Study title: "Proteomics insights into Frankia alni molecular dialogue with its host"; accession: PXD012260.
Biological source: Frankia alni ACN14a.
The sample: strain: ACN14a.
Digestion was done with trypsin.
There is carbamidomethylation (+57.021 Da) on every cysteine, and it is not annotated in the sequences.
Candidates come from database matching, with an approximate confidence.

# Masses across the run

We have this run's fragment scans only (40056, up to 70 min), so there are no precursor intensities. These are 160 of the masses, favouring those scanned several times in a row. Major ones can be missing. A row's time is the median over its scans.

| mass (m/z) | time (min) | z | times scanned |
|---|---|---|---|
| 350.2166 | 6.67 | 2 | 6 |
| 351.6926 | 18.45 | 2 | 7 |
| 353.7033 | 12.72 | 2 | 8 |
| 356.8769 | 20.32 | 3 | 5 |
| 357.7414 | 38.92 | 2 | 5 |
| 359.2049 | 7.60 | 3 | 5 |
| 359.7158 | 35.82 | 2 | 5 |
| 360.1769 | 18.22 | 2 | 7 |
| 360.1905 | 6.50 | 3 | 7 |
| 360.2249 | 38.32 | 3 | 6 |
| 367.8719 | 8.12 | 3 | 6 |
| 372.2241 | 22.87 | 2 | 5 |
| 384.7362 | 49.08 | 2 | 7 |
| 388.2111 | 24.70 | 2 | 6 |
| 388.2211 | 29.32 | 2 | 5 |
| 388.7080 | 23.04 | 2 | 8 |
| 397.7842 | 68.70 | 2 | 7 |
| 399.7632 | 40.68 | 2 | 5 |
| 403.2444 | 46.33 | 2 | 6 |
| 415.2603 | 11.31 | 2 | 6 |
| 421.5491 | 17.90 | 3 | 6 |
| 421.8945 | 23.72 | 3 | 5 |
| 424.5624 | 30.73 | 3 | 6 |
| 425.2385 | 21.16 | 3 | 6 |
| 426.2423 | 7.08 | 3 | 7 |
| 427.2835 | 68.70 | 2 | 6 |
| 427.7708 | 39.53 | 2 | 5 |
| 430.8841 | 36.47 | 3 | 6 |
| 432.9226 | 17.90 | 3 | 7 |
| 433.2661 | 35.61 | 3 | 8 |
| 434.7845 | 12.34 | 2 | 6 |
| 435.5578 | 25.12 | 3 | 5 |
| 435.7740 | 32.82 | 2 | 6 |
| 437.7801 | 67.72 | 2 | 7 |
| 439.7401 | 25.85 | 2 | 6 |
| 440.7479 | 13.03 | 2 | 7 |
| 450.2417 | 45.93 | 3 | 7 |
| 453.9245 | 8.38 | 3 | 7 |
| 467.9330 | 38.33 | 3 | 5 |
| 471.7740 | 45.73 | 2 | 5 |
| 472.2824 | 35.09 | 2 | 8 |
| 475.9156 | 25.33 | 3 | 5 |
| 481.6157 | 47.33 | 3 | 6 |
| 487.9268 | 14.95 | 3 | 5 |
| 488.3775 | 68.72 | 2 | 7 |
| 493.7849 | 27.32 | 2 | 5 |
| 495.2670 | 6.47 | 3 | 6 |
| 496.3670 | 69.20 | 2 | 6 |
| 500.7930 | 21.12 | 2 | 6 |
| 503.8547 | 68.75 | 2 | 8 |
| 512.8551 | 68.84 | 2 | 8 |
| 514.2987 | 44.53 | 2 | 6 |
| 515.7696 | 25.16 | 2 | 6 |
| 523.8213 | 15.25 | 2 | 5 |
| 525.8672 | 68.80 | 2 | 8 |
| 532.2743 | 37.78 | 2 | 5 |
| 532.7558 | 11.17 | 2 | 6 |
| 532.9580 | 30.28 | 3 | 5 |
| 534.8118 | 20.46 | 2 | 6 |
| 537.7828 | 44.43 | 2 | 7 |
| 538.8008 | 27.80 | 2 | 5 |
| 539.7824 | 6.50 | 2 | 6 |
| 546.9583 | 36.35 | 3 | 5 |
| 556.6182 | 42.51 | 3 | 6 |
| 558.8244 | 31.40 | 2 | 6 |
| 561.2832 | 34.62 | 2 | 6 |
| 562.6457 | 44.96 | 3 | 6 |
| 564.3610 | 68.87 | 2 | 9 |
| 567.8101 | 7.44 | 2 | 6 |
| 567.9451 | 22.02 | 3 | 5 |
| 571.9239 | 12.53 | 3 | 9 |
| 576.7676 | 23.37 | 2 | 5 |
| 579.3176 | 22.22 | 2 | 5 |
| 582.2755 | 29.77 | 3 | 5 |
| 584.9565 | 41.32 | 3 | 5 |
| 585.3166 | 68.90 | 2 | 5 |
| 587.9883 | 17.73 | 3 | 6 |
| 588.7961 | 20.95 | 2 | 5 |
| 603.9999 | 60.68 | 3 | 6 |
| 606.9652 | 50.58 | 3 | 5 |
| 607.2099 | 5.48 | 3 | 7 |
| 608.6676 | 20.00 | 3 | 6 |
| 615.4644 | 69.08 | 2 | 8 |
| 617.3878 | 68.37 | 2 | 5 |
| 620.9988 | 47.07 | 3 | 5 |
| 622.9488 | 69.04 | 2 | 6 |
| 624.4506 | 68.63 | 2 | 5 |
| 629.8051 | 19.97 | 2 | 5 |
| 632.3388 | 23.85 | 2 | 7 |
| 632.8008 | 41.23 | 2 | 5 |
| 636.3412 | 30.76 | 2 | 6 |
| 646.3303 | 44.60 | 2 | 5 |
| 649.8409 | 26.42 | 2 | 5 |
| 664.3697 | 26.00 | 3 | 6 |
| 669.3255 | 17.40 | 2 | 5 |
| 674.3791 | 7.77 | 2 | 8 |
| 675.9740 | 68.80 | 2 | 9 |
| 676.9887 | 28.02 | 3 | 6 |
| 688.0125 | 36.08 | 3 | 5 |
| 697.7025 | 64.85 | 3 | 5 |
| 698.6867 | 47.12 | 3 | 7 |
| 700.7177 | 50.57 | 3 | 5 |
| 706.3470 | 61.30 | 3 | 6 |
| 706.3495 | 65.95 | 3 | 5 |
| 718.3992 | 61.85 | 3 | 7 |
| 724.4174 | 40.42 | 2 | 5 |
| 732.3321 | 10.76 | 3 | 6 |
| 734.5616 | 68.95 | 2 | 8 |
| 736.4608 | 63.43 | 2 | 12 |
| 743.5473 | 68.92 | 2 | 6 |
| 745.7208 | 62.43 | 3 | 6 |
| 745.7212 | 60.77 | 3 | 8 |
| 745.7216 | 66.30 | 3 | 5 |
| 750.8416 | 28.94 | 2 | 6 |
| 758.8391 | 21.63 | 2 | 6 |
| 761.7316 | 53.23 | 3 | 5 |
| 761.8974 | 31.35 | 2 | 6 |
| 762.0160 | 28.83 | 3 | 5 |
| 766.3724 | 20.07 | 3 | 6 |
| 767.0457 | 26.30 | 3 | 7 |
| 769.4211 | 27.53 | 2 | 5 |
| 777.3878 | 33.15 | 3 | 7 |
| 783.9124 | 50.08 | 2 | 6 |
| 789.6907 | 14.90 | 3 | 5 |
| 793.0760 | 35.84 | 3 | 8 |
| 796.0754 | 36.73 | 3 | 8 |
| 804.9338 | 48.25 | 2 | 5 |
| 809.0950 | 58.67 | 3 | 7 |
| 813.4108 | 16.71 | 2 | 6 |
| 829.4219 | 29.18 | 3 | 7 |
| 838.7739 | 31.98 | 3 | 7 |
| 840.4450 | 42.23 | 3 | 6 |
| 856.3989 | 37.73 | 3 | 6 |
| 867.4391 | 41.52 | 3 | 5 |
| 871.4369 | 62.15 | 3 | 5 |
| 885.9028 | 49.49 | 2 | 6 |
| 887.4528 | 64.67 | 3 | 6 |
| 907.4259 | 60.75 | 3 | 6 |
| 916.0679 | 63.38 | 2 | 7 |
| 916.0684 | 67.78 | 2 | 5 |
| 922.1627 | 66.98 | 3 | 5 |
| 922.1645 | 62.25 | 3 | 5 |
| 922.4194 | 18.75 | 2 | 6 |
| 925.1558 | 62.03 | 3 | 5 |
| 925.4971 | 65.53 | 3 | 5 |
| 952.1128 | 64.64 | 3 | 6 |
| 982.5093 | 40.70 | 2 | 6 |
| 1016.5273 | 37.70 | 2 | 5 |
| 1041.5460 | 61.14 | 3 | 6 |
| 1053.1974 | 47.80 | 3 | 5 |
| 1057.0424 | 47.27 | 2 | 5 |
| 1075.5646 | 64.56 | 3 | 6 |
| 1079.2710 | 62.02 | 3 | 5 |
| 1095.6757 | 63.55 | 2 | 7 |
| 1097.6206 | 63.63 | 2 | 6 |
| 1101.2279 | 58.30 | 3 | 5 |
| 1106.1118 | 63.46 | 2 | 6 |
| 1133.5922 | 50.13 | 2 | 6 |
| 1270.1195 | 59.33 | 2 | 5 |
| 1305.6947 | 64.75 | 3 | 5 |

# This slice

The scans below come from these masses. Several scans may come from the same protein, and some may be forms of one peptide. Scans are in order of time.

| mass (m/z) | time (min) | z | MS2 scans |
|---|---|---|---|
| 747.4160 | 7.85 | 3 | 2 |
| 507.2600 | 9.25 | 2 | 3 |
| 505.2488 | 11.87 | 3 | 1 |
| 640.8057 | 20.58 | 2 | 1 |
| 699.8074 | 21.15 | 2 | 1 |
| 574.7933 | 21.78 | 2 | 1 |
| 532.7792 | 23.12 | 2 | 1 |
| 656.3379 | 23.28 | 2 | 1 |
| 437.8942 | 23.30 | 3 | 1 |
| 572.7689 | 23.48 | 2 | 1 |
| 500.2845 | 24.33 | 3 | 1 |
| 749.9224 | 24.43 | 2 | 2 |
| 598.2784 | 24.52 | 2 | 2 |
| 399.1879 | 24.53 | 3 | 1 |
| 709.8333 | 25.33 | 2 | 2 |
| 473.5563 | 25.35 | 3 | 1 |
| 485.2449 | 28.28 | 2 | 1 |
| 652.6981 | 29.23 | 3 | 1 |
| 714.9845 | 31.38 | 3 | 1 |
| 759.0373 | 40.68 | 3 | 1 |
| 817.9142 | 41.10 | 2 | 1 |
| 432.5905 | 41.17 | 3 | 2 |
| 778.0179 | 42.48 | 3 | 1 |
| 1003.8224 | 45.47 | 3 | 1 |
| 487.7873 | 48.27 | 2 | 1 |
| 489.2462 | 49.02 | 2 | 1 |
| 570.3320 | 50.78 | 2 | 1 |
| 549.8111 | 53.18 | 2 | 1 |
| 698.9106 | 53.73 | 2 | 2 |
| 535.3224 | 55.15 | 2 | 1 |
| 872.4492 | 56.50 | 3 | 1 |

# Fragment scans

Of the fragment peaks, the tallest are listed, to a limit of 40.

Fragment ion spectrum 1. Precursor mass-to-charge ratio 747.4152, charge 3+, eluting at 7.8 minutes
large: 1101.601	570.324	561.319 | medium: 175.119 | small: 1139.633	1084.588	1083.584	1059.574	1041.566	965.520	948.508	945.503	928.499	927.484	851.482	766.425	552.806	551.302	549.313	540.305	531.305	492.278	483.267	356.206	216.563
Peptide call: unknown

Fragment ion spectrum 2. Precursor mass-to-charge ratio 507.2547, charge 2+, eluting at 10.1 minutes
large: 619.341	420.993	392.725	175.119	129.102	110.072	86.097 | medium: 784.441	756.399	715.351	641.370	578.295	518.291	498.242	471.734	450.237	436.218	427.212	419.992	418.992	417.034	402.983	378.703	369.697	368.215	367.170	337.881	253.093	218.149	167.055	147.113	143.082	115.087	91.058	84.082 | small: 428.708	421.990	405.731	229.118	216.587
Peptide call: AADHTELTR (near certain)
Protein: Serine/threonine protein kinase afsK (FRAAL3262, Q0RKP9)
Ions assigned: 175.119 -> y1; 518.291 -> y4; 619.341 -> y5; 756.399 -> y6; 378.703 -> y6++; 436.218 -> y7++; 471.734 -> y8++; 143.082 -> b2; 369.697 -> y6-H2O++; 427.212 -> y7-H2O++; 115.087 -> a2; 253.093 -> internal-DH; 86.097 -> L/I immonium; 110.072 -> H immonium

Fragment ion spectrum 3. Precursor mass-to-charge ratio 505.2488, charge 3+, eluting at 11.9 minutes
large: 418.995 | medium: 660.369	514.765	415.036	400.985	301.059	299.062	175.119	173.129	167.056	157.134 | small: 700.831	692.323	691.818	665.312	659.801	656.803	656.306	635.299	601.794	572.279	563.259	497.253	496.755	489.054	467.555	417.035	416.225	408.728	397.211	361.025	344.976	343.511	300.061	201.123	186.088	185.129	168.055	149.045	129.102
Peptide call: LAADDPDRAERER (near certain)
Protein: TetR family transcriptional regulatory protein (FRAAL3563, Q0RJV4)
Ions assigned: 175.119 -> y1; 408.728 -> y6++; 514.765 -> y8++; 572.279 -> y9++; 665.312 -> y11++; 700.831 -> y12++; 467.555 -> y12+++; 185.129 -> b2; 656.306 -> y11-H2O++; 656.803 -> y11-NH3++; 691.818 -> y12-H2O++; 692.323 -> y12-NH3++; 157.134 -> a2

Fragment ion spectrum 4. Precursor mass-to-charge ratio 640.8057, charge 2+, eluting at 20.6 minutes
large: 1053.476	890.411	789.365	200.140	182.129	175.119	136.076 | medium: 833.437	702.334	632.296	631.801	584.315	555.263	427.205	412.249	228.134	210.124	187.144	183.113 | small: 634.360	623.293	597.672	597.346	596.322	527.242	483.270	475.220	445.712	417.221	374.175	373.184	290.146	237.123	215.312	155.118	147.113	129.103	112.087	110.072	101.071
Peptide call: QVYTSFQHDR (near certain)
Protein: Amidohydrolase-related domain-containing protein (FRAAL2634, Q0RMH1)
Ions assigned: 175.119 -> y1; 290.146 -> y2; 427.205 -> y3; 555.263 -> y4; 702.334 -> y5; 789.365 -> y6; 890.411 -> y7; 445.712 -> y7++; 1053.476 -> y8; 527.242 -> y8++; 228.134 -> b2; 210.124 -> b2-H2O; 373.184 -> b3-H2O; 374.175 -> b3-NH3; 475.220 -> b4-NH3; 101.071 -> a1; 200.140 -> a2; 631.801 -> precursor-H2O++; 632.296 -> precursor-NH3++; 110.072 -> H immonium; 112.087 -> R-NH3 immonium; 136.076 -> Y immonium

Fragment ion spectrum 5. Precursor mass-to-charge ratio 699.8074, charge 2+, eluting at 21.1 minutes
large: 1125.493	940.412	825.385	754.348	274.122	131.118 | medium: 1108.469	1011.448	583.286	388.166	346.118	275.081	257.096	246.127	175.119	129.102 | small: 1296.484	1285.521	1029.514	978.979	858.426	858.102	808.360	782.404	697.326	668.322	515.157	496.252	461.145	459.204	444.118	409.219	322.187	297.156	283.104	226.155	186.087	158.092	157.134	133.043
Peptide call: LCNADAGNSSSFR (near certain)
Protein: Dioxygenase hydroxylase component alpha subunit (FRAAL3402, Q0RKB2)
Ions assigned: 175.119 -> y1; 322.187 -> y2; 409.219 -> y3; 496.252 -> y4; 583.286 -> y5; 697.326 -> y6; 754.348 -> y7; 825.385 -> y8; 940.412 -> y9; 1011.448 -> y10; 1125.493 -> y11; 1285.521 -> y12; 274.122 -> b2; 388.166 -> b3; 459.204 -> b4; 158.092 -> y1-NH3; 808.360 -> y8-NH3; 1108.469 -> y11-NH3; 246.127 -> a2; 186.087 -> internal-NA; 275.081 -> internal-CN; 346.118 -> internal-CNA; 461.145 -> internal-CNAD; 133.043 -> C(cam) immonium

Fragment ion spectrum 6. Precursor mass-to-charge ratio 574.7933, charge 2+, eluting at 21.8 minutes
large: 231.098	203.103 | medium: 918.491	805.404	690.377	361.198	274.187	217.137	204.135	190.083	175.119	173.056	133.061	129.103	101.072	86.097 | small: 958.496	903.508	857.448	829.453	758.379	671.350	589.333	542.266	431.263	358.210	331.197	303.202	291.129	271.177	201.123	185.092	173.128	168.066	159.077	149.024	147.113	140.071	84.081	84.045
Peptide call: TELDTSAQVGK (near certain)
Protein: Dioxygenase hydroxylase component alpha subunit (FRAAL3402, Q0RKB2)
Ions assigned: 147.113 -> y1; 204.135 -> y2; 303.202 -> y3; 431.263 -> y4; 589.333 -> y6; 690.377 -> y7; 805.404 -> y8; 918.491 -> y9; 231.098 -> b2; 129.103 -> y1-H2O; 203.103 -> a2; 159.077 -> internal-SA; 84.045 -> E-H2O immonium; 84.081 -> K-NH3 immonium; 86.097 -> L/I immonium; 101.072 -> Q immonium

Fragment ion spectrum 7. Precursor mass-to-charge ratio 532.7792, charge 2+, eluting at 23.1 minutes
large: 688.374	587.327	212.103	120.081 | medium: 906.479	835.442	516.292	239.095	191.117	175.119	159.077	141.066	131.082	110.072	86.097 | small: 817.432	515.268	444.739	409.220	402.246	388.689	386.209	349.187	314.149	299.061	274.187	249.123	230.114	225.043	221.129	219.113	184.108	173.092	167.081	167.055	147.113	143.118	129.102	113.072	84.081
Peptide call: GTAFTANQVR (near certain)
Protein: Acyl-CoA dehydrogenase (FRAAL3418, Q0RK96)
Ions assigned: 175.119 -> y1; 274.187 -> y2; 402.246 -> y3; 516.292 -> y4; 587.327 -> y5; 688.374 -> y6; 835.442 -> y7; 906.479 -> y8; 159.077 -> b2; 230.114 -> b3; 817.432 -> y7-H2O; 409.220 -> y7-H2O++; 444.739 -> y8-H2O++; 141.066 -> b2-H2O; 212.103 -> b3-H2O; 131.082 -> a2; 173.092 -> internal-TA; 191.117 -> internal-AF-CO; 219.113 -> internal-AF; 221.129 -> internal-FT-CO; 249.123 -> internal-FT; 314.149 -> internal-ANQ; 120.081 -> F immonium

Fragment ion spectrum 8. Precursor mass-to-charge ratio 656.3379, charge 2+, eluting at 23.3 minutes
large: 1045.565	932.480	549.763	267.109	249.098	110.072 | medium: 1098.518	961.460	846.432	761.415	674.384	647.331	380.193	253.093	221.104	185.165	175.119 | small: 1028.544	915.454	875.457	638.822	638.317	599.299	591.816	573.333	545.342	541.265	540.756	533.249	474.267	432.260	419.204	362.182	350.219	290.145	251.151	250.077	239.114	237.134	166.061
Peptide call: EHLGNSTVALDR (near certain)
Protein: Dioxygenase hydroxylase component alpha subunit (FRAAL3402, Q0RKB2)
Ions assigned: 175.119 -> y1; 290.145 -> y2; 474.267 -> y4; 573.333 -> y5; 674.384 -> y6; 761.415 -> y7; 875.457 -> y8; 932.480 -> y9; 1045.565 -> y10; 591.816 -> y11++; 267.109 -> b2; 380.193 -> b3; 915.454 -> y9-NH3; 1028.544 -> y10-NH3; 249.098 -> b2-H2O; 362.182 -> b3-H2O; 419.204 -> b4-H2O; 533.249 -> b5-H2O; 239.114 -> a2; 647.331 -> precursor-H2O++; 251.151 -> internal-HL; 110.072 -> H immonium
Probably co-isolated: IVHDGDEITVGR (2+, m/z 655.84): 350.219 -> b3; 432.260 -> y4; 545.342 -> y5; 846.432 -> y8; 961.460 -> y9; 1098.518 -> y10

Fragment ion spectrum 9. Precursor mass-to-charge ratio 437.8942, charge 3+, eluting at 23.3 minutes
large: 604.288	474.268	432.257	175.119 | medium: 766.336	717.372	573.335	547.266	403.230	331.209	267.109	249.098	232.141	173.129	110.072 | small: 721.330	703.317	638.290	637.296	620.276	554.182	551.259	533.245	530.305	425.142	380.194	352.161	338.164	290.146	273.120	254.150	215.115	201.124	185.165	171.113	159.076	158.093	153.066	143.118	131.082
Same neutral mass as scan 8, at another charge and at about the same time. Shared peaks include that scan's b2, b3, y1, y2, y4 and y5.
Peptide call: EHLGNSTVALDR (near certain)
Protein: Dioxygenase hydroxylase component alpha subunit (FRAAL3402, Q0RKB2)
Ions assigned: 175.119 -> y1; 290.146 -> y2; 403.230 -> y3; 474.268 -> y4; 573.335 -> y5; 267.109 -> b2; 380.194 -> b3; 551.259 -> b5; 638.290 -> b6; 158.093 -> y1-NH3; 273.120 -> y2-NH3; 249.098 -> b2-H2O; 533.245 -> b5-H2O; 620.276 -> b6-H2O; 721.330 -> b7-H2O; 143.118 -> internal-LG-CO; 171.113 -> internal-LG; 173.129 -> internal-TV-CO; 201.124 -> internal-TV; 110.072 -> H immonium
Probably co-isolated: IVHDGDEITVGR (3+, m/z 437.56): 232.141 -> y2; 331.209 -> y3; 432.257 -> y4; 637.296 -> b6; 766.336 -> b7

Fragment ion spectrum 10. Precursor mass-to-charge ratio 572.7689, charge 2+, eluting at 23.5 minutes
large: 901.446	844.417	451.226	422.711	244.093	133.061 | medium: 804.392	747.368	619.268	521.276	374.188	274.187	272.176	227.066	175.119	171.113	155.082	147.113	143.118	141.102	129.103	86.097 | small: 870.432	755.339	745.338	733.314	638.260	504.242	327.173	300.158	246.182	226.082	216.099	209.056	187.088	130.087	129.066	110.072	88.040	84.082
Peptide call: DQPGPEGSMVK (near certain)
Protein: Acyl-CoA dehydrogenase (FRAAL3418, Q0RK96)
Ions assigned: 147.113 -> y1; 246.182 -> y2; 521.276 -> y5; 747.368 -> y7; 374.188 -> y7++; 804.392 -> y8; 901.446 -> y9; 451.226 -> y9++; 244.093 -> b2; 129.103 -> y1-H2O; 130.087 -> y1-NH3; 226.082 -> b2-H2O; 227.066 -> b2-NH3; 88.040 -> a1; 216.099 -> a2; 155.082 -> internal-PG; 84.082 -> K-NH3 immonium

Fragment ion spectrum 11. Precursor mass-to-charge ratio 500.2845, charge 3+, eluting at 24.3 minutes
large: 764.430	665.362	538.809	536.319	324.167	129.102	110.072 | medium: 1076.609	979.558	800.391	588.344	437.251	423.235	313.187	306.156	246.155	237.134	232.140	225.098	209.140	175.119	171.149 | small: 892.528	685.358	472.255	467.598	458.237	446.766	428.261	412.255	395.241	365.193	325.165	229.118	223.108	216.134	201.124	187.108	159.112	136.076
Peptide call: VSHVPSKVEVYVR (near certain)
Protein: Dioxygenase hydroxylase component alpha subunit (FRAAL3402, Q0RKB2)
Ions assigned: 175.119 -> y1; 437.251 -> y3; 536.319 -> y4; 665.362 -> y5; 764.430 -> y6; 892.528 -> y7; 446.766 -> y7++; 979.558 -> y8; 1076.609 -> y9; 538.809 -> y9++; 588.344 -> y10++; 187.108 -> b2; 324.167 -> b3; 423.235 -> b4; 306.156 -> b3-H2O; 159.112 -> a2; 395.241 -> a4; 201.124 -> internal-VE-CO; 209.140 -> internal-HV-CO; 216.134 -> internal-SK; 225.098 -> internal-SH; 229.118 -> internal-VE; 237.134 -> internal-HV; 313.187 -> internal-PSK; 412.255 -> internal-VPSK; 110.072 -> H immonium; 136.076 -> Y immonium

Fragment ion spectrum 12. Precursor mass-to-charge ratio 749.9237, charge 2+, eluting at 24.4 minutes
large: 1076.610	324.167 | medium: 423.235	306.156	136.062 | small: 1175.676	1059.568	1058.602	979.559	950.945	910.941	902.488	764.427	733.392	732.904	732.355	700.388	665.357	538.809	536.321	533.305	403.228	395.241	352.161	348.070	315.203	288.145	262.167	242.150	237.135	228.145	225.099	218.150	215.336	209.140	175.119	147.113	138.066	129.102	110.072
The same neutral mass as scan 11, in a different charge state and at about the same time. The peaks in common include that scan's b4, y1, y4, y5, y6, y8, y9 and y9++.
Peptide call: VSHVPSKVEVYVR (near certain)
Protein: Dioxygenase hydroxylase component alpha subunit (FRAAL3402, Q0RKB2)
Ions assigned: 175.119 -> y1; 536.321 -> y4; 665.357 -> y5; 764.427 -> y6; 979.559 -> y8; 1076.610 -> y9; 538.809 -> y9++; 1175.676 -> y10; 700.388 -> y12++; 324.167 -> b3; 423.235 -> b4; 1058.602 -> y9-H2O; 306.156 -> b3-H2O; 395.241 -> a4; 209.140 -> internal-HV-CO; 225.099 -> internal-SH; 237.135 -> internal-HV; 315.203 -> internal-SKV; 110.072 -> H immonium

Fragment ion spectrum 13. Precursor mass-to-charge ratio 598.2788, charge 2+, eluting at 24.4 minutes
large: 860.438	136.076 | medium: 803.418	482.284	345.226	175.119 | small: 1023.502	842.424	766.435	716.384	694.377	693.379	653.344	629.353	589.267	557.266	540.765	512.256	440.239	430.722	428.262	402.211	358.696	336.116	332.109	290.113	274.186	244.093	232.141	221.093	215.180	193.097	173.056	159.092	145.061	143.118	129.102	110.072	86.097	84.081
Peptide call: DGYGSSFHAVR (near certain)
Protein: Dioxygenase hydroxylase component alpha subunit (FRAAL3402, Q0RKB2)
Ions assigned: 175.119 -> y1; 274.186 -> y2; 345.226 -> y3; 482.284 -> y4; 629.353 -> y5; 716.384 -> y6; 358.696 -> y6++; 803.418 -> y7; 402.211 -> y7++; 860.438 -> y8; 430.722 -> y8++; 1023.502 -> y9; 512.256 -> y9++; 540.765 -> y10++; 173.056 -> b2; 336.116 -> b3; 842.424 -> y8-H2O; 145.061 -> a2; 589.267 -> precursor-H2O++; 193.097 -> internal-GY-CO; 221.093 -> internal-GY; 110.072 -> H immonium; 136.076 -> Y immonium

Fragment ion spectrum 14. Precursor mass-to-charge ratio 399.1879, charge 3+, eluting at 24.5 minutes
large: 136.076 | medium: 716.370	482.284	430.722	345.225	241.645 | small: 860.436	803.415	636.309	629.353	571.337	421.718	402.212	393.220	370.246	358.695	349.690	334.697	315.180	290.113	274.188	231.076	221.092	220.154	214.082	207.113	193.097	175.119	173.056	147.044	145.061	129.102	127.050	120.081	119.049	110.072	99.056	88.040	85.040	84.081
The same neutral mass as scan 13, in a different charge state and at about the same time. Shared peaks include that scan's y3, y4, y5, y6++, y7, y7++, y8 and y8++.
Peptide call: DGYGSSFHAVR (near certain)
Protein: Dioxygenase hydroxylase component alpha subunit (FRAAL3402, Q0RKB2)
Ions assigned: 175.119 -> y1; 274.188 -> y2; 345.225 -> y3; 482.284 -> y4; 241.645 -> y4++; 629.353 -> y5; 315.180 -> y5++; 358.695 -> y6++; 803.415 -> y7; 402.212 -> y7++; 860.436 -> y8; 430.722 -> y8++; 173.056 -> b2; 349.690 -> y6-H2O++; 421.718 -> y8-H2O++; 88.040 -> a1; 145.061 -> a2; 193.097 -> internal-GY-CO; 221.092 -> internal-GY; 110.072 -> H immonium; 120.081 -> F immonium; 136.076 -> Y immonium

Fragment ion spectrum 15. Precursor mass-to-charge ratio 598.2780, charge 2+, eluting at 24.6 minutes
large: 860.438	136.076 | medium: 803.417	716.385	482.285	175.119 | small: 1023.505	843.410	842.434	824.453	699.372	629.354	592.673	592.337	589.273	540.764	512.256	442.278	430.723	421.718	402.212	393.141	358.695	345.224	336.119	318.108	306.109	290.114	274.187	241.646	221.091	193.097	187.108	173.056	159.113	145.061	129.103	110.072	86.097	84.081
The same neutral mass as scan 14, in a different charge state and at about the same time. The peaks in common include scan 14's y3, y4, y5, y6++, y7, y7++, y8 and y8++.
Peptide call: DGYGSSFHAVR (near certain)
Protein: Dioxygenase hydroxylase component alpha subunit (FRAAL3402, Q0RKB2)
Ions assigned: 175.119 -> y1; 274.187 -> y2; 345.224 -> y3; 482.285 -> y4; 629.354 -> y5; 716.385 -> y6; 358.695 -> y6++; 803.417 -> y7; 402.212 -> y7++; 860.438 -> y8; 430.723 -> y8++; 1023.505 -> y9; 512.256 -> y9++; 540.764 -> y10++; 173.056 -> b2; 336.119 -> b3; 393.141 -> b4; 842.434 -> y8-H2O; 843.410 -> y8-NH3; 421.718 -> y8-H2O++; 318.108 -> b3-H2O; 145.061 -> a2; 589.273 -> precursor-H2O++; 193.097 -> internal-GY-CO; 221.091 -> internal-GY; 110.072 -> H immonium; 136.076 -> Y immonium

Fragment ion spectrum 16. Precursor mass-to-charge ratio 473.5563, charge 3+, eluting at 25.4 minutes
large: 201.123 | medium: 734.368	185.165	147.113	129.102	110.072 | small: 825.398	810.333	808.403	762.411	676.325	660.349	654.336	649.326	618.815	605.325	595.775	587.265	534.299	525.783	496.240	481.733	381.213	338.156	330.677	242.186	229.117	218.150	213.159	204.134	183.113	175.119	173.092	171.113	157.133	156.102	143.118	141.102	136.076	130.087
Peptide call: DLGNGHSEIDYAK (near certain)
Protein: Dioxygenase hydroxylase component alpha subunit (FRAAL3402, Q0RKB2)
Ions assigned: 147.113 -> y1; 218.150 -> y2; 381.213 -> y3; 496.240 -> y4; 825.398 -> y7; 481.733 -> y8++; 595.775 -> y11++; 229.117 -> b2; 810.333 -> b8; 129.102 -> y1-H2O; 130.087 -> y1-NH3; 587.265 -> y11-NH3++; 201.123 -> a2; 143.118 -> internal-LG-CO; 171.113 -> internal-LG; 110.072 -> H immonium; 136.076 -> Y immonium

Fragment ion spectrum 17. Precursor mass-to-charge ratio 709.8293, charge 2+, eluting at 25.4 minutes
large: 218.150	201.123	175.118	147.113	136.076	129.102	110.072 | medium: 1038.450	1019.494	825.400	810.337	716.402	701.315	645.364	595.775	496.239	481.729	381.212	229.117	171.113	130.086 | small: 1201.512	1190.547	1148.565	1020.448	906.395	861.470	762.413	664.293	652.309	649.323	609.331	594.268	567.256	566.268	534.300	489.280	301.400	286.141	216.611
Same neutral mass as scan 16, at another charge and at about the same time. Recurring here: that scan's b8, y1, y2, y3, y4, y7, y8++ and y11++.
Peptide call: DLGNGHSEIDYAK (near certain)
Protein: Dioxygenase hydroxylase component alpha subunit (FRAAL3402, Q0RKB2)
Ions assigned: 147.113 -> y1; 218.150 -> y2; 381.212 -> y3; 496.239 -> y4; 609.331 -> y5; 825.400 -> y7; 481.729 -> y8++; 1019.494 -> y9; 567.256 -> y10++; 1190.547 -> y11; 595.775 -> y11++; 652.309 -> y12++; 229.117 -> b2; 286.141 -> b3; 594.268 -> b6; 810.337 -> b8; 1038.450 -> b10; 1201.512 -> b11; 129.102 -> y1-H2O; 130.086 -> y1-NH3; 906.395 -> b9-NH3; 1020.448 -> b10-H2O; 201.123 -> a2; 566.268 -> a6; 701.315 -> precursor-NH3++; 171.113 -> internal-LG; 110.072 -> H immonium; 136.076 -> Y immonium

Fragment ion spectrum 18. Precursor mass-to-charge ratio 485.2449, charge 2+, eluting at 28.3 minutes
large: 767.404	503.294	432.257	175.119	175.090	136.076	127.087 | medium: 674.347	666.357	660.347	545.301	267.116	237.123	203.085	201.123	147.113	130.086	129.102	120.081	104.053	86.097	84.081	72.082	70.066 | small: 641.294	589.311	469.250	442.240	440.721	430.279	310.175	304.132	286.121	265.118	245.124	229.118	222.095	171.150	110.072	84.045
Peptide call: AMTYAGISR (near certain)
Protein: Acyl-CoA dehydrogenase (FRAAL3418, Q0RK96)
Ions assigned: 175.119 -> y1; 432.257 -> y4; 503.294 -> y5; 666.357 -> y6; 767.404 -> y7; 203.085 -> b2; 304.132 -> b3; 245.124 -> y2-NH3; 440.721 -> y8-H2O++; 286.121 -> b3-H2O; 175.090 -> a2; 201.123 -> internal-IS; 237.123 -> internal-TY-CO; 265.118 -> internal-TY; 86.097 -> L/I immonium; 104.053 -> M immonium; 136.076 -> Y immonium

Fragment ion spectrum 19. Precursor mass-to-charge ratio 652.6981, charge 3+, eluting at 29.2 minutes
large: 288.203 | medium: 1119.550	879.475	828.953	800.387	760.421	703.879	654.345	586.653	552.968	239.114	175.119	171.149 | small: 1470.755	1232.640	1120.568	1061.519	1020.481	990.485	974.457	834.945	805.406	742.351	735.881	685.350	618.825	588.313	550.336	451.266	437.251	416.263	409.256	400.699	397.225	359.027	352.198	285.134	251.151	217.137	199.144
Peptide call: VVTHLVASGALDRHPDLR (near certain)
Protein: Amidohydrolase-related domain-containing protein (FRAAL2634, Q0RMH1)
Ions assigned: 175.119 -> y1; 288.203 -> y2; 397.225 -> y6++; 618.825 -> y11++; 654.345 -> y12++; 703.879 -> y13++; 760.421 -> y14++; 828.953 -> y15++; 552.968 -> y15+++; 879.475 -> y16++; 586.653 -> y16+++; 199.144 -> b2; 437.251 -> b4; 550.336 -> b5; 834.945 -> b16++; 171.149 -> a2; 409.256 -> a4; 239.114 -> internal-TH; 251.151 -> internal-HL; 352.198 -> internal-THL; 451.266 -> internal-VTHL
Probably co-isolated: FHAVGTEPAASSPDGDGALR (3+, m/z 652.31): 285.134 -> b2; 416.263 -> y4; 588.313 -> y6; 742.351 -> b7; 800.387 -> y8; 974.457 -> y10

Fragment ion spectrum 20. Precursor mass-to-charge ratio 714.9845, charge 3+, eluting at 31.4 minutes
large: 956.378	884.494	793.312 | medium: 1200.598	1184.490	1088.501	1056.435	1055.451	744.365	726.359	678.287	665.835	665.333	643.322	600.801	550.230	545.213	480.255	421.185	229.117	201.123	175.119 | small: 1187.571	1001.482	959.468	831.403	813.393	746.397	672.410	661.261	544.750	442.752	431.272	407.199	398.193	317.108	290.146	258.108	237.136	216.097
Peptide call: VHGSVYTSQEVYDQEMDR (near certain)
Protein: Dioxygenase hydroxylase component alpha subunit (FRAAL3402, Q0RKB2)
Ions assigned: 175.119 -> y1; 290.146 -> y2; 421.185 -> y3; 550.230 -> y4; 678.287 -> y5; 793.312 -> y6; 956.378 -> y7; 1055.451 -> y8; 1184.490 -> y9; 237.136 -> b2; 480.255 -> b5; 643.322 -> b6; 744.365 -> b7; 831.403 -> b8; 959.468 -> b9; 1088.501 -> b10; 544.750 -> b10++; 1187.571 -> b11; 661.261 -> y5-NH3; 726.359 -> b7-H2O; 813.393 -> b8-H2O; 407.199 -> b8-H2O++; 201.123 -> internal-EV-CO; 216.097 -> internal-SQ; 229.117 -> internal-EV; 258.108 -> internal-QE

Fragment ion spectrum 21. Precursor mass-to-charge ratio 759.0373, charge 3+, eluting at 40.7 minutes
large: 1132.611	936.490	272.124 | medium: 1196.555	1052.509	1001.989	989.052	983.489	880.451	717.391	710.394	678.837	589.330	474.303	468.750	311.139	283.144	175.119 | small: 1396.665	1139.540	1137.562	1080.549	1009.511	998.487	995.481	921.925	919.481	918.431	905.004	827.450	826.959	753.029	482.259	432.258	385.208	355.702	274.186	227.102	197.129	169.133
Peptide call: RDPISFSDAMRPPGAEDVSAR picked at isotope +1 (very likely)
Protein: Amidohydrolase-related domain-containing protein (FRAAL2634, Q0RMH1)
Ions assigned: 175.119 -> y1; 432.258 -> y4; 998.487 -> y10; 678.837 -> y13++; 1001.989 -> y19++; 918.431 -> b8; 921.925 -> b17++; 1137.562 -> y11-NH3; 753.029 -> precursor-NH3+++

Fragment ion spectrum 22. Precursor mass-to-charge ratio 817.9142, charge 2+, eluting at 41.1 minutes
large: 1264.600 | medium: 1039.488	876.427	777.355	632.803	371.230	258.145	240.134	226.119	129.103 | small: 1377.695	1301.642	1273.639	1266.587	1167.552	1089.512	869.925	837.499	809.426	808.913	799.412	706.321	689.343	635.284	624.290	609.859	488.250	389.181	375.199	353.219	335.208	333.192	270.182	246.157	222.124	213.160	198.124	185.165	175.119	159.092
Peptide call: EKLPQYVAAMEEAR (near certain)
Protein: Dioxygenase hydroxylase component alpha subunit (FRAAL3402, Q0RKB2)
Ions assigned: 175.119 -> y1; 246.157 -> y2; 375.199 -> y3; 635.284 -> y5; 706.321 -> y6; 777.355 -> y7; 389.181 -> y7++; 876.427 -> y8; 1039.488 -> y9; 1167.552 -> y10; 1264.600 -> y11; 632.803 -> y11++; 1377.695 -> y12; 689.343 -> y12++; 258.145 -> b2; 371.230 -> b3; 624.290 -> y11-NH3++; 240.134 -> b2-H2O; 353.219 -> b3-H2O; 808.913 -> precursor-H2O++; 198.124 -> internal-PQ-CO; 226.119 -> internal-PQ; 488.250 -> internal-PQYV

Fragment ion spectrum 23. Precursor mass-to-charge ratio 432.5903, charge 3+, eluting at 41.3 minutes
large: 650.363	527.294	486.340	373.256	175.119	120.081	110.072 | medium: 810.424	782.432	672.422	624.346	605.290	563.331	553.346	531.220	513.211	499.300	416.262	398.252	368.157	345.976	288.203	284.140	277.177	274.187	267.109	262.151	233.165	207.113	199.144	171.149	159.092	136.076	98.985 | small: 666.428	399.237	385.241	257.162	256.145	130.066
Peptide call: RIAGEPWIVVR (near certain)
Protein: Dioxygenase hydroxylase component alpha subunit (FRAAL3402, Q0RKB2)
Ions assigned: 175.119 -> y1; 274.187 -> y2; 373.256 -> y3; 486.340 -> y4; 672.422 -> y5; 385.241 -> y6++; 398.252 -> b4; 527.294 -> b5; 624.346 -> b6; 810.424 -> b7; 257.162 -> y2-NH3; 499.300 -> a5; 782.432 -> a7; 171.149 -> internal-VV-CO; 199.144 -> internal-VV; 256.145 -> internal-PW-CO; 284.140 -> internal-PW; 399.237 -> internal-WIV; 159.092 -> W immonium

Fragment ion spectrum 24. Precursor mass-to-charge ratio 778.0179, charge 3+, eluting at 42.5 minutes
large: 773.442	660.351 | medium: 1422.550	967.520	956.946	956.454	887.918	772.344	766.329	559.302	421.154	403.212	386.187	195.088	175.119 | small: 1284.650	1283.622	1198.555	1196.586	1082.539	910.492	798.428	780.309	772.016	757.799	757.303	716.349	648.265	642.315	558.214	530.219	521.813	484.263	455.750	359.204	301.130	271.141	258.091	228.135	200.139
Peptide call: CPYHGWTFSNDGHLTGVPMR (near certain)
Protein: Dioxygenase hydroxylase component alpha subunit (FRAAL3402, Q0RKB2)
Ions assigned: 175.119 -> y1; 403.212 -> y3; 559.302 -> y5; 660.351 -> y6; 773.442 -> y7; 910.492 -> y8; 455.750 -> y8++; 967.520 -> y9; 484.263 -> y9++; 1082.539 -> y10; 1196.586 -> y11; 1283.622 -> y12; 642.315 -> y12++; 887.918 -> y16++; 956.454 -> y17++; 258.091 -> b2; 421.154 -> b3; 558.214 -> b4; 1422.550 -> b12; 780.309 -> b13++; 386.187 -> y3-NH3; 530.219 -> a4; 772.016 -> precursor-H2O+++; 772.344 -> precursor-NH3+++; 195.088 -> internal-HG; 301.130 -> internal-YH

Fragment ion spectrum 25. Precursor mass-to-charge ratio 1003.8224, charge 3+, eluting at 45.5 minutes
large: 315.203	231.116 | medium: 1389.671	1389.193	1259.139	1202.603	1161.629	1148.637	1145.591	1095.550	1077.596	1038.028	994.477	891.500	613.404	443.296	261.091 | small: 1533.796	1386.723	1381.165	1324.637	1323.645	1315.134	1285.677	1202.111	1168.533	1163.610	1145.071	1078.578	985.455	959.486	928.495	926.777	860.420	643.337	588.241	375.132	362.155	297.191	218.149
Peptide call: MVMENNVDGYHALFTHASVYDAVKPAK picked at isotope +2 (near certain)
Protein: Dioxygenase hydroxylase component alpha subunit (FRAAL3402, Q0RKB2)
Ions assigned: 218.149 -> y2; 315.203 -> y3; 443.296 -> y4; 613.404 -> y6; 891.500 -> y8; 1077.596 -> y10; 1148.637 -> y11; 1285.677 -> y12; 643.337 -> y12++; 1386.723 -> y13; 1533.796 -> y14; 1038.028 -> y19++; 1095.550 -> y20++; 1145.071 -> y21++; 1202.111 -> y22++; 1259.139 -> y23++; 1323.645 -> y24++; 1389.193 -> y25++; 231.116 -> b2; 362.155 -> b3; 297.191 -> y3-H2O; 1315.134 -> y24-NH3++; 261.091 -> internal-ME; 375.132 -> internal-MEN; 1202.603 -> y22++ M+1

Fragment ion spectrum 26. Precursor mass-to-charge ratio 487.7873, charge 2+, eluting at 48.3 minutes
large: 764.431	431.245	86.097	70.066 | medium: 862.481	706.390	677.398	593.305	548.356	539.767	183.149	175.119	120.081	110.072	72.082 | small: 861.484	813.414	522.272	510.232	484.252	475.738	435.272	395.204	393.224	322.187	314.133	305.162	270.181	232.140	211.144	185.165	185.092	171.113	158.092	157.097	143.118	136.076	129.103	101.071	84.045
Peptide call: LPSEIIFR (near certain)
Protein: Amidohydrolase-related domain-containing protein (FRAAL2634, Q0RMH1)
Ions assigned: 175.119 -> y1; 322.187 -> y2; 435.272 -> y3; 548.356 -> y4; 677.398 -> y5; 764.431 -> y6; 861.484 -> y7; 431.245 -> y7++; 211.144 -> b2; 158.092 -> y1-NH3; 305.162 -> y2-NH3; 183.149 -> a2; 270.181 -> a3; 157.097 -> internal-PS-CO; 185.092 -> internal-PS; 314.133 -> internal-PSE; 70.066 -> P immonium; 84.045 -> E-H2O immonium; 86.097 -> L/I immonium; 120.081 -> F immonium

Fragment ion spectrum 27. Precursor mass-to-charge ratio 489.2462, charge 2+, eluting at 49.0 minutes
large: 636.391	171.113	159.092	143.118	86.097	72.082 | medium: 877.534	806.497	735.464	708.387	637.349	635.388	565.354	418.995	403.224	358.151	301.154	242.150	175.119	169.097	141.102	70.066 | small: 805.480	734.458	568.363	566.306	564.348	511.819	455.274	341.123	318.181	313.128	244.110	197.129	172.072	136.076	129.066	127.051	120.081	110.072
Peptide call: GDPAAMLFR (near certain)
Protein: Serine/threonine protein kinase afsK (FRAAL3262, Q0RKP9)
Ions assigned: 175.119 -> y1; 637.349 -> y5; 708.387 -> y6; 403.224 -> y7++; 70.066 -> P immonium; 86.097 -> L/I immonium; 120.081 -> F immonium
Probably co-isolated: VAAVAYLLR (2+, m/z 488.30): 171.113 -> b2; 242.150 -> b3; 564.348 -> y4; 635.388 -> y5; 734.458 -> y6

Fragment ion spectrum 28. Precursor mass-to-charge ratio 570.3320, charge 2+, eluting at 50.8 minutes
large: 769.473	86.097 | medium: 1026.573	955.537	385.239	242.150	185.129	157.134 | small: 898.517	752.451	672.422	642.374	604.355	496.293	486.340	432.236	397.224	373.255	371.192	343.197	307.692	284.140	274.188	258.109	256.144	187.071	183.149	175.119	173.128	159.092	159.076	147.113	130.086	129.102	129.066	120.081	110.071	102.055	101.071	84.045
Compared with scan 23, this peptide measures about 156.10 Da lighter. The peaks in common include scan 23's y1, y2, y3, y4, y5 and y6++. Moved by the same mass: scan 23's b4 to 242.150 (b3 here), b5 to 371.192 (b4 here).
Peptide call: IAGEPWIVVR (near certain)
Protein: Dioxygenase hydroxylase component alpha subunit (FRAAL3402, Q0RKB2)
Ions assigned: 175.119 -> y1; 274.188 -> y2; 373.255 -> y3; 486.340 -> y4; 672.422 -> y5; 769.473 -> y6; 385.239 -> y6++; 898.517 -> y7; 955.537 -> y8; 1026.573 -> y9; 185.129 -> b2; 242.150 -> b3; 371.192 -> b4; 752.451 -> y6-NH3; 157.134 -> a2; 343.197 -> a4; 101.071 -> internal-AG-CO; 129.066 -> internal-AG; 159.076 -> internal-GE-CO; 187.071 -> internal-GE; 256.144 -> internal-PW-CO; 258.109 -> internal-AGE; 284.140 -> internal-PW; 397.224 -> internal-PWI; 496.293 -> internal-PWIV; 84.045 -> E-H2O immonium; 86.097 -> L/I immonium; 102.055 -> E immonium; 159.092 -> W immonium

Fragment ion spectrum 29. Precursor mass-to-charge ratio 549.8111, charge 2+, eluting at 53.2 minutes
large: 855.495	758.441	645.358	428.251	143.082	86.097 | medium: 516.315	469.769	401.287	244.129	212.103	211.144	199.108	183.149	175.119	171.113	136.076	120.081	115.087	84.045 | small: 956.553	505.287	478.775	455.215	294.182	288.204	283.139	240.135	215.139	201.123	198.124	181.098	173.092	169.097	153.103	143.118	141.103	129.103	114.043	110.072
Peptide call: AATPLEDILR (near certain)
Protein: TetR family transcriptional regulatory protein (FRAAL3563, Q0RJV4)
Ions assigned: 175.119 -> y1; 288.204 -> y2; 401.287 -> y3; 516.315 -> y4; 645.358 -> y5; 758.441 -> y6; 855.495 -> y7; 428.251 -> y7++; 478.775 -> y8++; 143.082 -> b2; 244.129 -> b3; 469.769 -> y8-H2O++; 505.287 -> y9-H2O++; 115.087 -> a2; 171.113 -> internal-TP-CO; 173.092 -> internal-AT; 181.098 -> internal-TP-H2O; 183.149 -> internal-PL-CO; 199.108 -> internal-TP; 211.144 -> internal-PL; 455.215 -> internal-PLED; 84.045 -> E-H2O immonium; 86.097 -> L/I immonium

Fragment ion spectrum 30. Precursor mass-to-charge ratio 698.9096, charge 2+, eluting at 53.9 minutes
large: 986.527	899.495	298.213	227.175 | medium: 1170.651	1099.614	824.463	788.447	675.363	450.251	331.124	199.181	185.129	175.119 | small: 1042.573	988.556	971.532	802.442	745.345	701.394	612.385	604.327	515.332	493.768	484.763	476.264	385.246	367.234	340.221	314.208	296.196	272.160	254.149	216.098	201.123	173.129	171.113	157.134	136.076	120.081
Peptide call: LLALSPTGELNLR (near certain)
Protein: Dioxygenase hydroxylase component alpha subunit (FRAAL3402, Q0RKB2)
Ions assigned: 175.119 -> y1; 515.332 -> y4; 701.394 -> y6; 802.442 -> y7; 899.495 -> y8; 450.251 -> y8++; 986.527 -> y9; 493.768 -> y9++; 1099.614 -> y10; 1170.651 -> y11; 227.175 -> b2; 298.213 -> b3; 484.763 -> y9-H2O++; 199.181 -> a2; 157.134 -> internal-LA-CO; 173.129 -> internal-LS-CO; 185.129 -> internal-LA; 201.123 -> internal-LS; 254.149 -> internal-ALS-H2O; 272.160 -> internal-ALS; 385.246 -> internal-LALS
Probably co-isolated: TNDVAGDGTTTATVLAQAMVR (3+, m/z 698.02): 216.098 -> b2; 331.124 -> b3; 476.264 -> y4; 604.327 -> y5; 675.363 -> y6; 788.447 -> y7; 988.556 -> y9

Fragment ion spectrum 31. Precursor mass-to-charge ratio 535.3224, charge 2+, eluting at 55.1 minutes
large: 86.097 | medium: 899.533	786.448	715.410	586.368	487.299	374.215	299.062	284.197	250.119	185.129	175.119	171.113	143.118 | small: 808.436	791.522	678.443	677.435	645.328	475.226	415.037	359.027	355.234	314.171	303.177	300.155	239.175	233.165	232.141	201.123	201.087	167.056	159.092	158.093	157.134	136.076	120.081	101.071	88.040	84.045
Peptide call: GILAEVLAAGR (near certain)
Protein: TetR family transcriptional regulatory protein (FRAAL3563, Q0RJV4)
Ions assigned: 175.119 -> y1; 232.141 -> y2; 303.177 -> y3; 374.215 -> y4; 487.299 -> y5; 586.368 -> y6; 715.410 -> y7; 786.448 -> y8; 899.533 -> y9; 171.113 -> b2; 284.197 -> b3; 355.234 -> b4; 158.093 -> y1-NH3; 143.118 -> a2; 157.134 -> internal-LA-CO; 185.129 -> internal-LA; 201.087 -> internal-AE; 300.155 -> internal-AEV; 314.171 -> internal-LAE; 84.045 -> E-H2O immonium; 86.097 -> L/I immonium

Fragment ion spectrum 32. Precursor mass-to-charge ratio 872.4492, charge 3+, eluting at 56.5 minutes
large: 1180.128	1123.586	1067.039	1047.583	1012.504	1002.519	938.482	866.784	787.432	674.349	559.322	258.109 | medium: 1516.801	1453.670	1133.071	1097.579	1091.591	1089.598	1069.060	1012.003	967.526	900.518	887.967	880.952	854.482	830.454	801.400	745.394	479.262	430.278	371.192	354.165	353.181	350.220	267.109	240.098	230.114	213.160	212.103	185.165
Peptide call: VLHELFDGVDQAVIDRITEGTMR picked at isotope +1 (very likely)
Protein: Amidohydrolase-related domain-containing protein (FRAAL2634, Q0RMH1)
Ions assigned: 745.394 -> y13++; 880.952 -> y16++; 1012.003 -> y18++; 1133.071 -> y20++; 801.400 -> y21+++; 213.160 -> b2; 350.220 -> b3; 479.262 -> b4; 185.165 -> a2; 1012.504 -> y18++ M+1

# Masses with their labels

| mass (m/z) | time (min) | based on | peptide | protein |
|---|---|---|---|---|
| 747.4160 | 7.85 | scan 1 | unlabelled | - |
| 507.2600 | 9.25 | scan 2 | AADHTELTR | Serine/threonine protein kinase afsK (Q0RKP9) |
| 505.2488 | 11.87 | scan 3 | LAADDPDRAERER | TetR family transcriptional regulatory protein (Q0RJV4) |
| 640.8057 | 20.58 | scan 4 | QVYTSFQHDR | Amidohydrolase-related domain-containing protein (Q0RMH1) |
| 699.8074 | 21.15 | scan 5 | LCNADAGNSSSFR | Dioxygenase hydroxylase component alpha subunit (Q0RKB2) |
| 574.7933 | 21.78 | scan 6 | TELDTSAQVGK | Dioxygenase hydroxylase component alpha subunit (Q0RKB2) |
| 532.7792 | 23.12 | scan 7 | GTAFTANQVR | Acyl-CoA dehydrogenase (Q0RK96) |
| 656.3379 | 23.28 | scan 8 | EHLGNSTVALDR | Dioxygenase hydroxylase component alpha subunit (Q0RKB2) |
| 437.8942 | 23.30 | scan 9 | EHLGNSTVALDR | Dioxygenase hydroxylase component alpha subunit (Q0RKB2) |
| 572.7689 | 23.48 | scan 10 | DQPGPEGSMVK | Acyl-CoA dehydrogenase (Q0RK96) |
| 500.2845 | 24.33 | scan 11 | VSHVPSKVEVYVR | Dioxygenase hydroxylase component alpha subunit (Q0RKB2) |
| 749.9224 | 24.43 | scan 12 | VSHVPSKVEVYVR | Dioxygenase hydroxylase component alpha subunit (Q0RKB2) |
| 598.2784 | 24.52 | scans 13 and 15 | DGYGSSFHAVR | Dioxygenase hydroxylase component alpha subunit (Q0RKB2) |
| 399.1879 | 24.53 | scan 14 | DGYGSSFHAVR | Dioxygenase hydroxylase component alpha subunit (Q0RKB2) |
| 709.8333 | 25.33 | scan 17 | DLGNGHSEIDYAK | Dioxygenase hydroxylase component alpha subunit (Q0RKB2) |
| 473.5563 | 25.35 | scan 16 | DLGNGHSEIDYAK | Dioxygenase hydroxylase component alpha subunit (Q0RKB2) |
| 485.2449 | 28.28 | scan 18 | AMTYAGISR | Acyl-CoA dehydrogenase (Q0RK96) |
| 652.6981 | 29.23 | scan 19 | VVTHLVASGALDRHPDLR | Amidohydrolase-related domain-containing protein (Q0RMH1) |
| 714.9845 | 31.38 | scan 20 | VHGSVYTSQEVYDQEMDR | Dioxygenase hydroxylase component alpha subunit (Q0RKB2) |
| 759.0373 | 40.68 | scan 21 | RDPISFSDAMRPPGAEDVSAR picked at isotope +1 | Amidohydrolase-related domain-containing protein (Q0RMH1) |
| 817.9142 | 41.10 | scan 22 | EKLPQYVAAMEEAR | Dioxygenase hydroxylase component alpha subunit (Q0RKB2) |
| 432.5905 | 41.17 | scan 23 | RIAGEPWIVVR | Dioxygenase hydroxylase component alpha subunit (Q0RKB2) |
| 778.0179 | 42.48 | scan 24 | CPYHGWTFSNDGHLTGVPMR | Dioxygenase hydroxylase component alpha subunit (Q0RKB2) |
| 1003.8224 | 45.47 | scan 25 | MVMENNVDGYHALFTHASVYDAVKPAK picked at isotope +2 | Dioxygenase hydroxylase component alpha subunit (Q0RKB2) |
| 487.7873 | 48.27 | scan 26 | LPSEIIFR | Amidohydrolase-related domain-containing protein (Q0RMH1) |
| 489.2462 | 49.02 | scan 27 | GDPAAMLFR | Serine/threonine protein kinase afsK (Q0RKP9) |
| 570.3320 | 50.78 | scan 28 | IAGEPWIVVR | Dioxygenase hydroxylase component alpha subunit (Q0RKB2) |
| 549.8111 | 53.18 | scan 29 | AATPLEDILR | TetR family transcriptional regulatory protein (Q0RJV4) |
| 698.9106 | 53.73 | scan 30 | LLALSPTGELNLR | Dioxygenase hydroxylase component alpha subunit (Q0RKB2) |
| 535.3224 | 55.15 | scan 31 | GILAEVLAAGR | TetR family transcriptional regulatory protein (Q0RJV4) |
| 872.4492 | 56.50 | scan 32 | VLHELFDGVDQAVIDRITEGTMR picked at isotope +1 | Amidohydrolase-related domain-containing protein (Q0RMH1) |

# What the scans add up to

- Scans 2 and 27: 2 peptides of Serine/threonine protein kinase afsK (FRAAL3262, Q0RKP9). These scans cover residues 160-168 and 215-223 of its 602 residues.
- Scans 3, 29 and 31: 3 peptides of TetR family transcriptional regulatory protein (FRAAL3563, Q0RJV4). These scans cover residues 4-16, 33-42 and 138-148 of its 211 residues.
- Scans 4, 19, 21, 26 and 32: 5 peptides of Amidohydrolase-related domain-containing protein (FRAAL2634, Q0RMH1). These scans cover residues 54-74, 220-237, 273-290 and 323-345 of its 356 residues.
- Scans 5, 6, 8, 9, 11, 12, 13, 14, 15, 16, 17, 20, 22, 23, 24, 25, 28 and 30: 13 peptides of Dioxygenase hydroxylase component alpha subunit (FRAAL3402, Q0RKB2). These scans cover residues 2-12, 24-41, 66-76, 96-139, 170-194, 208-260 and 278-291 of its 435 residues.
- Scans 7, 10 and 18: 3 peptides of Acyl-CoA dehydrogenase (FRAAL3418, Q0RK96). These scans cover residues 245-254, 300-308 and 313-323 of its 390 residues.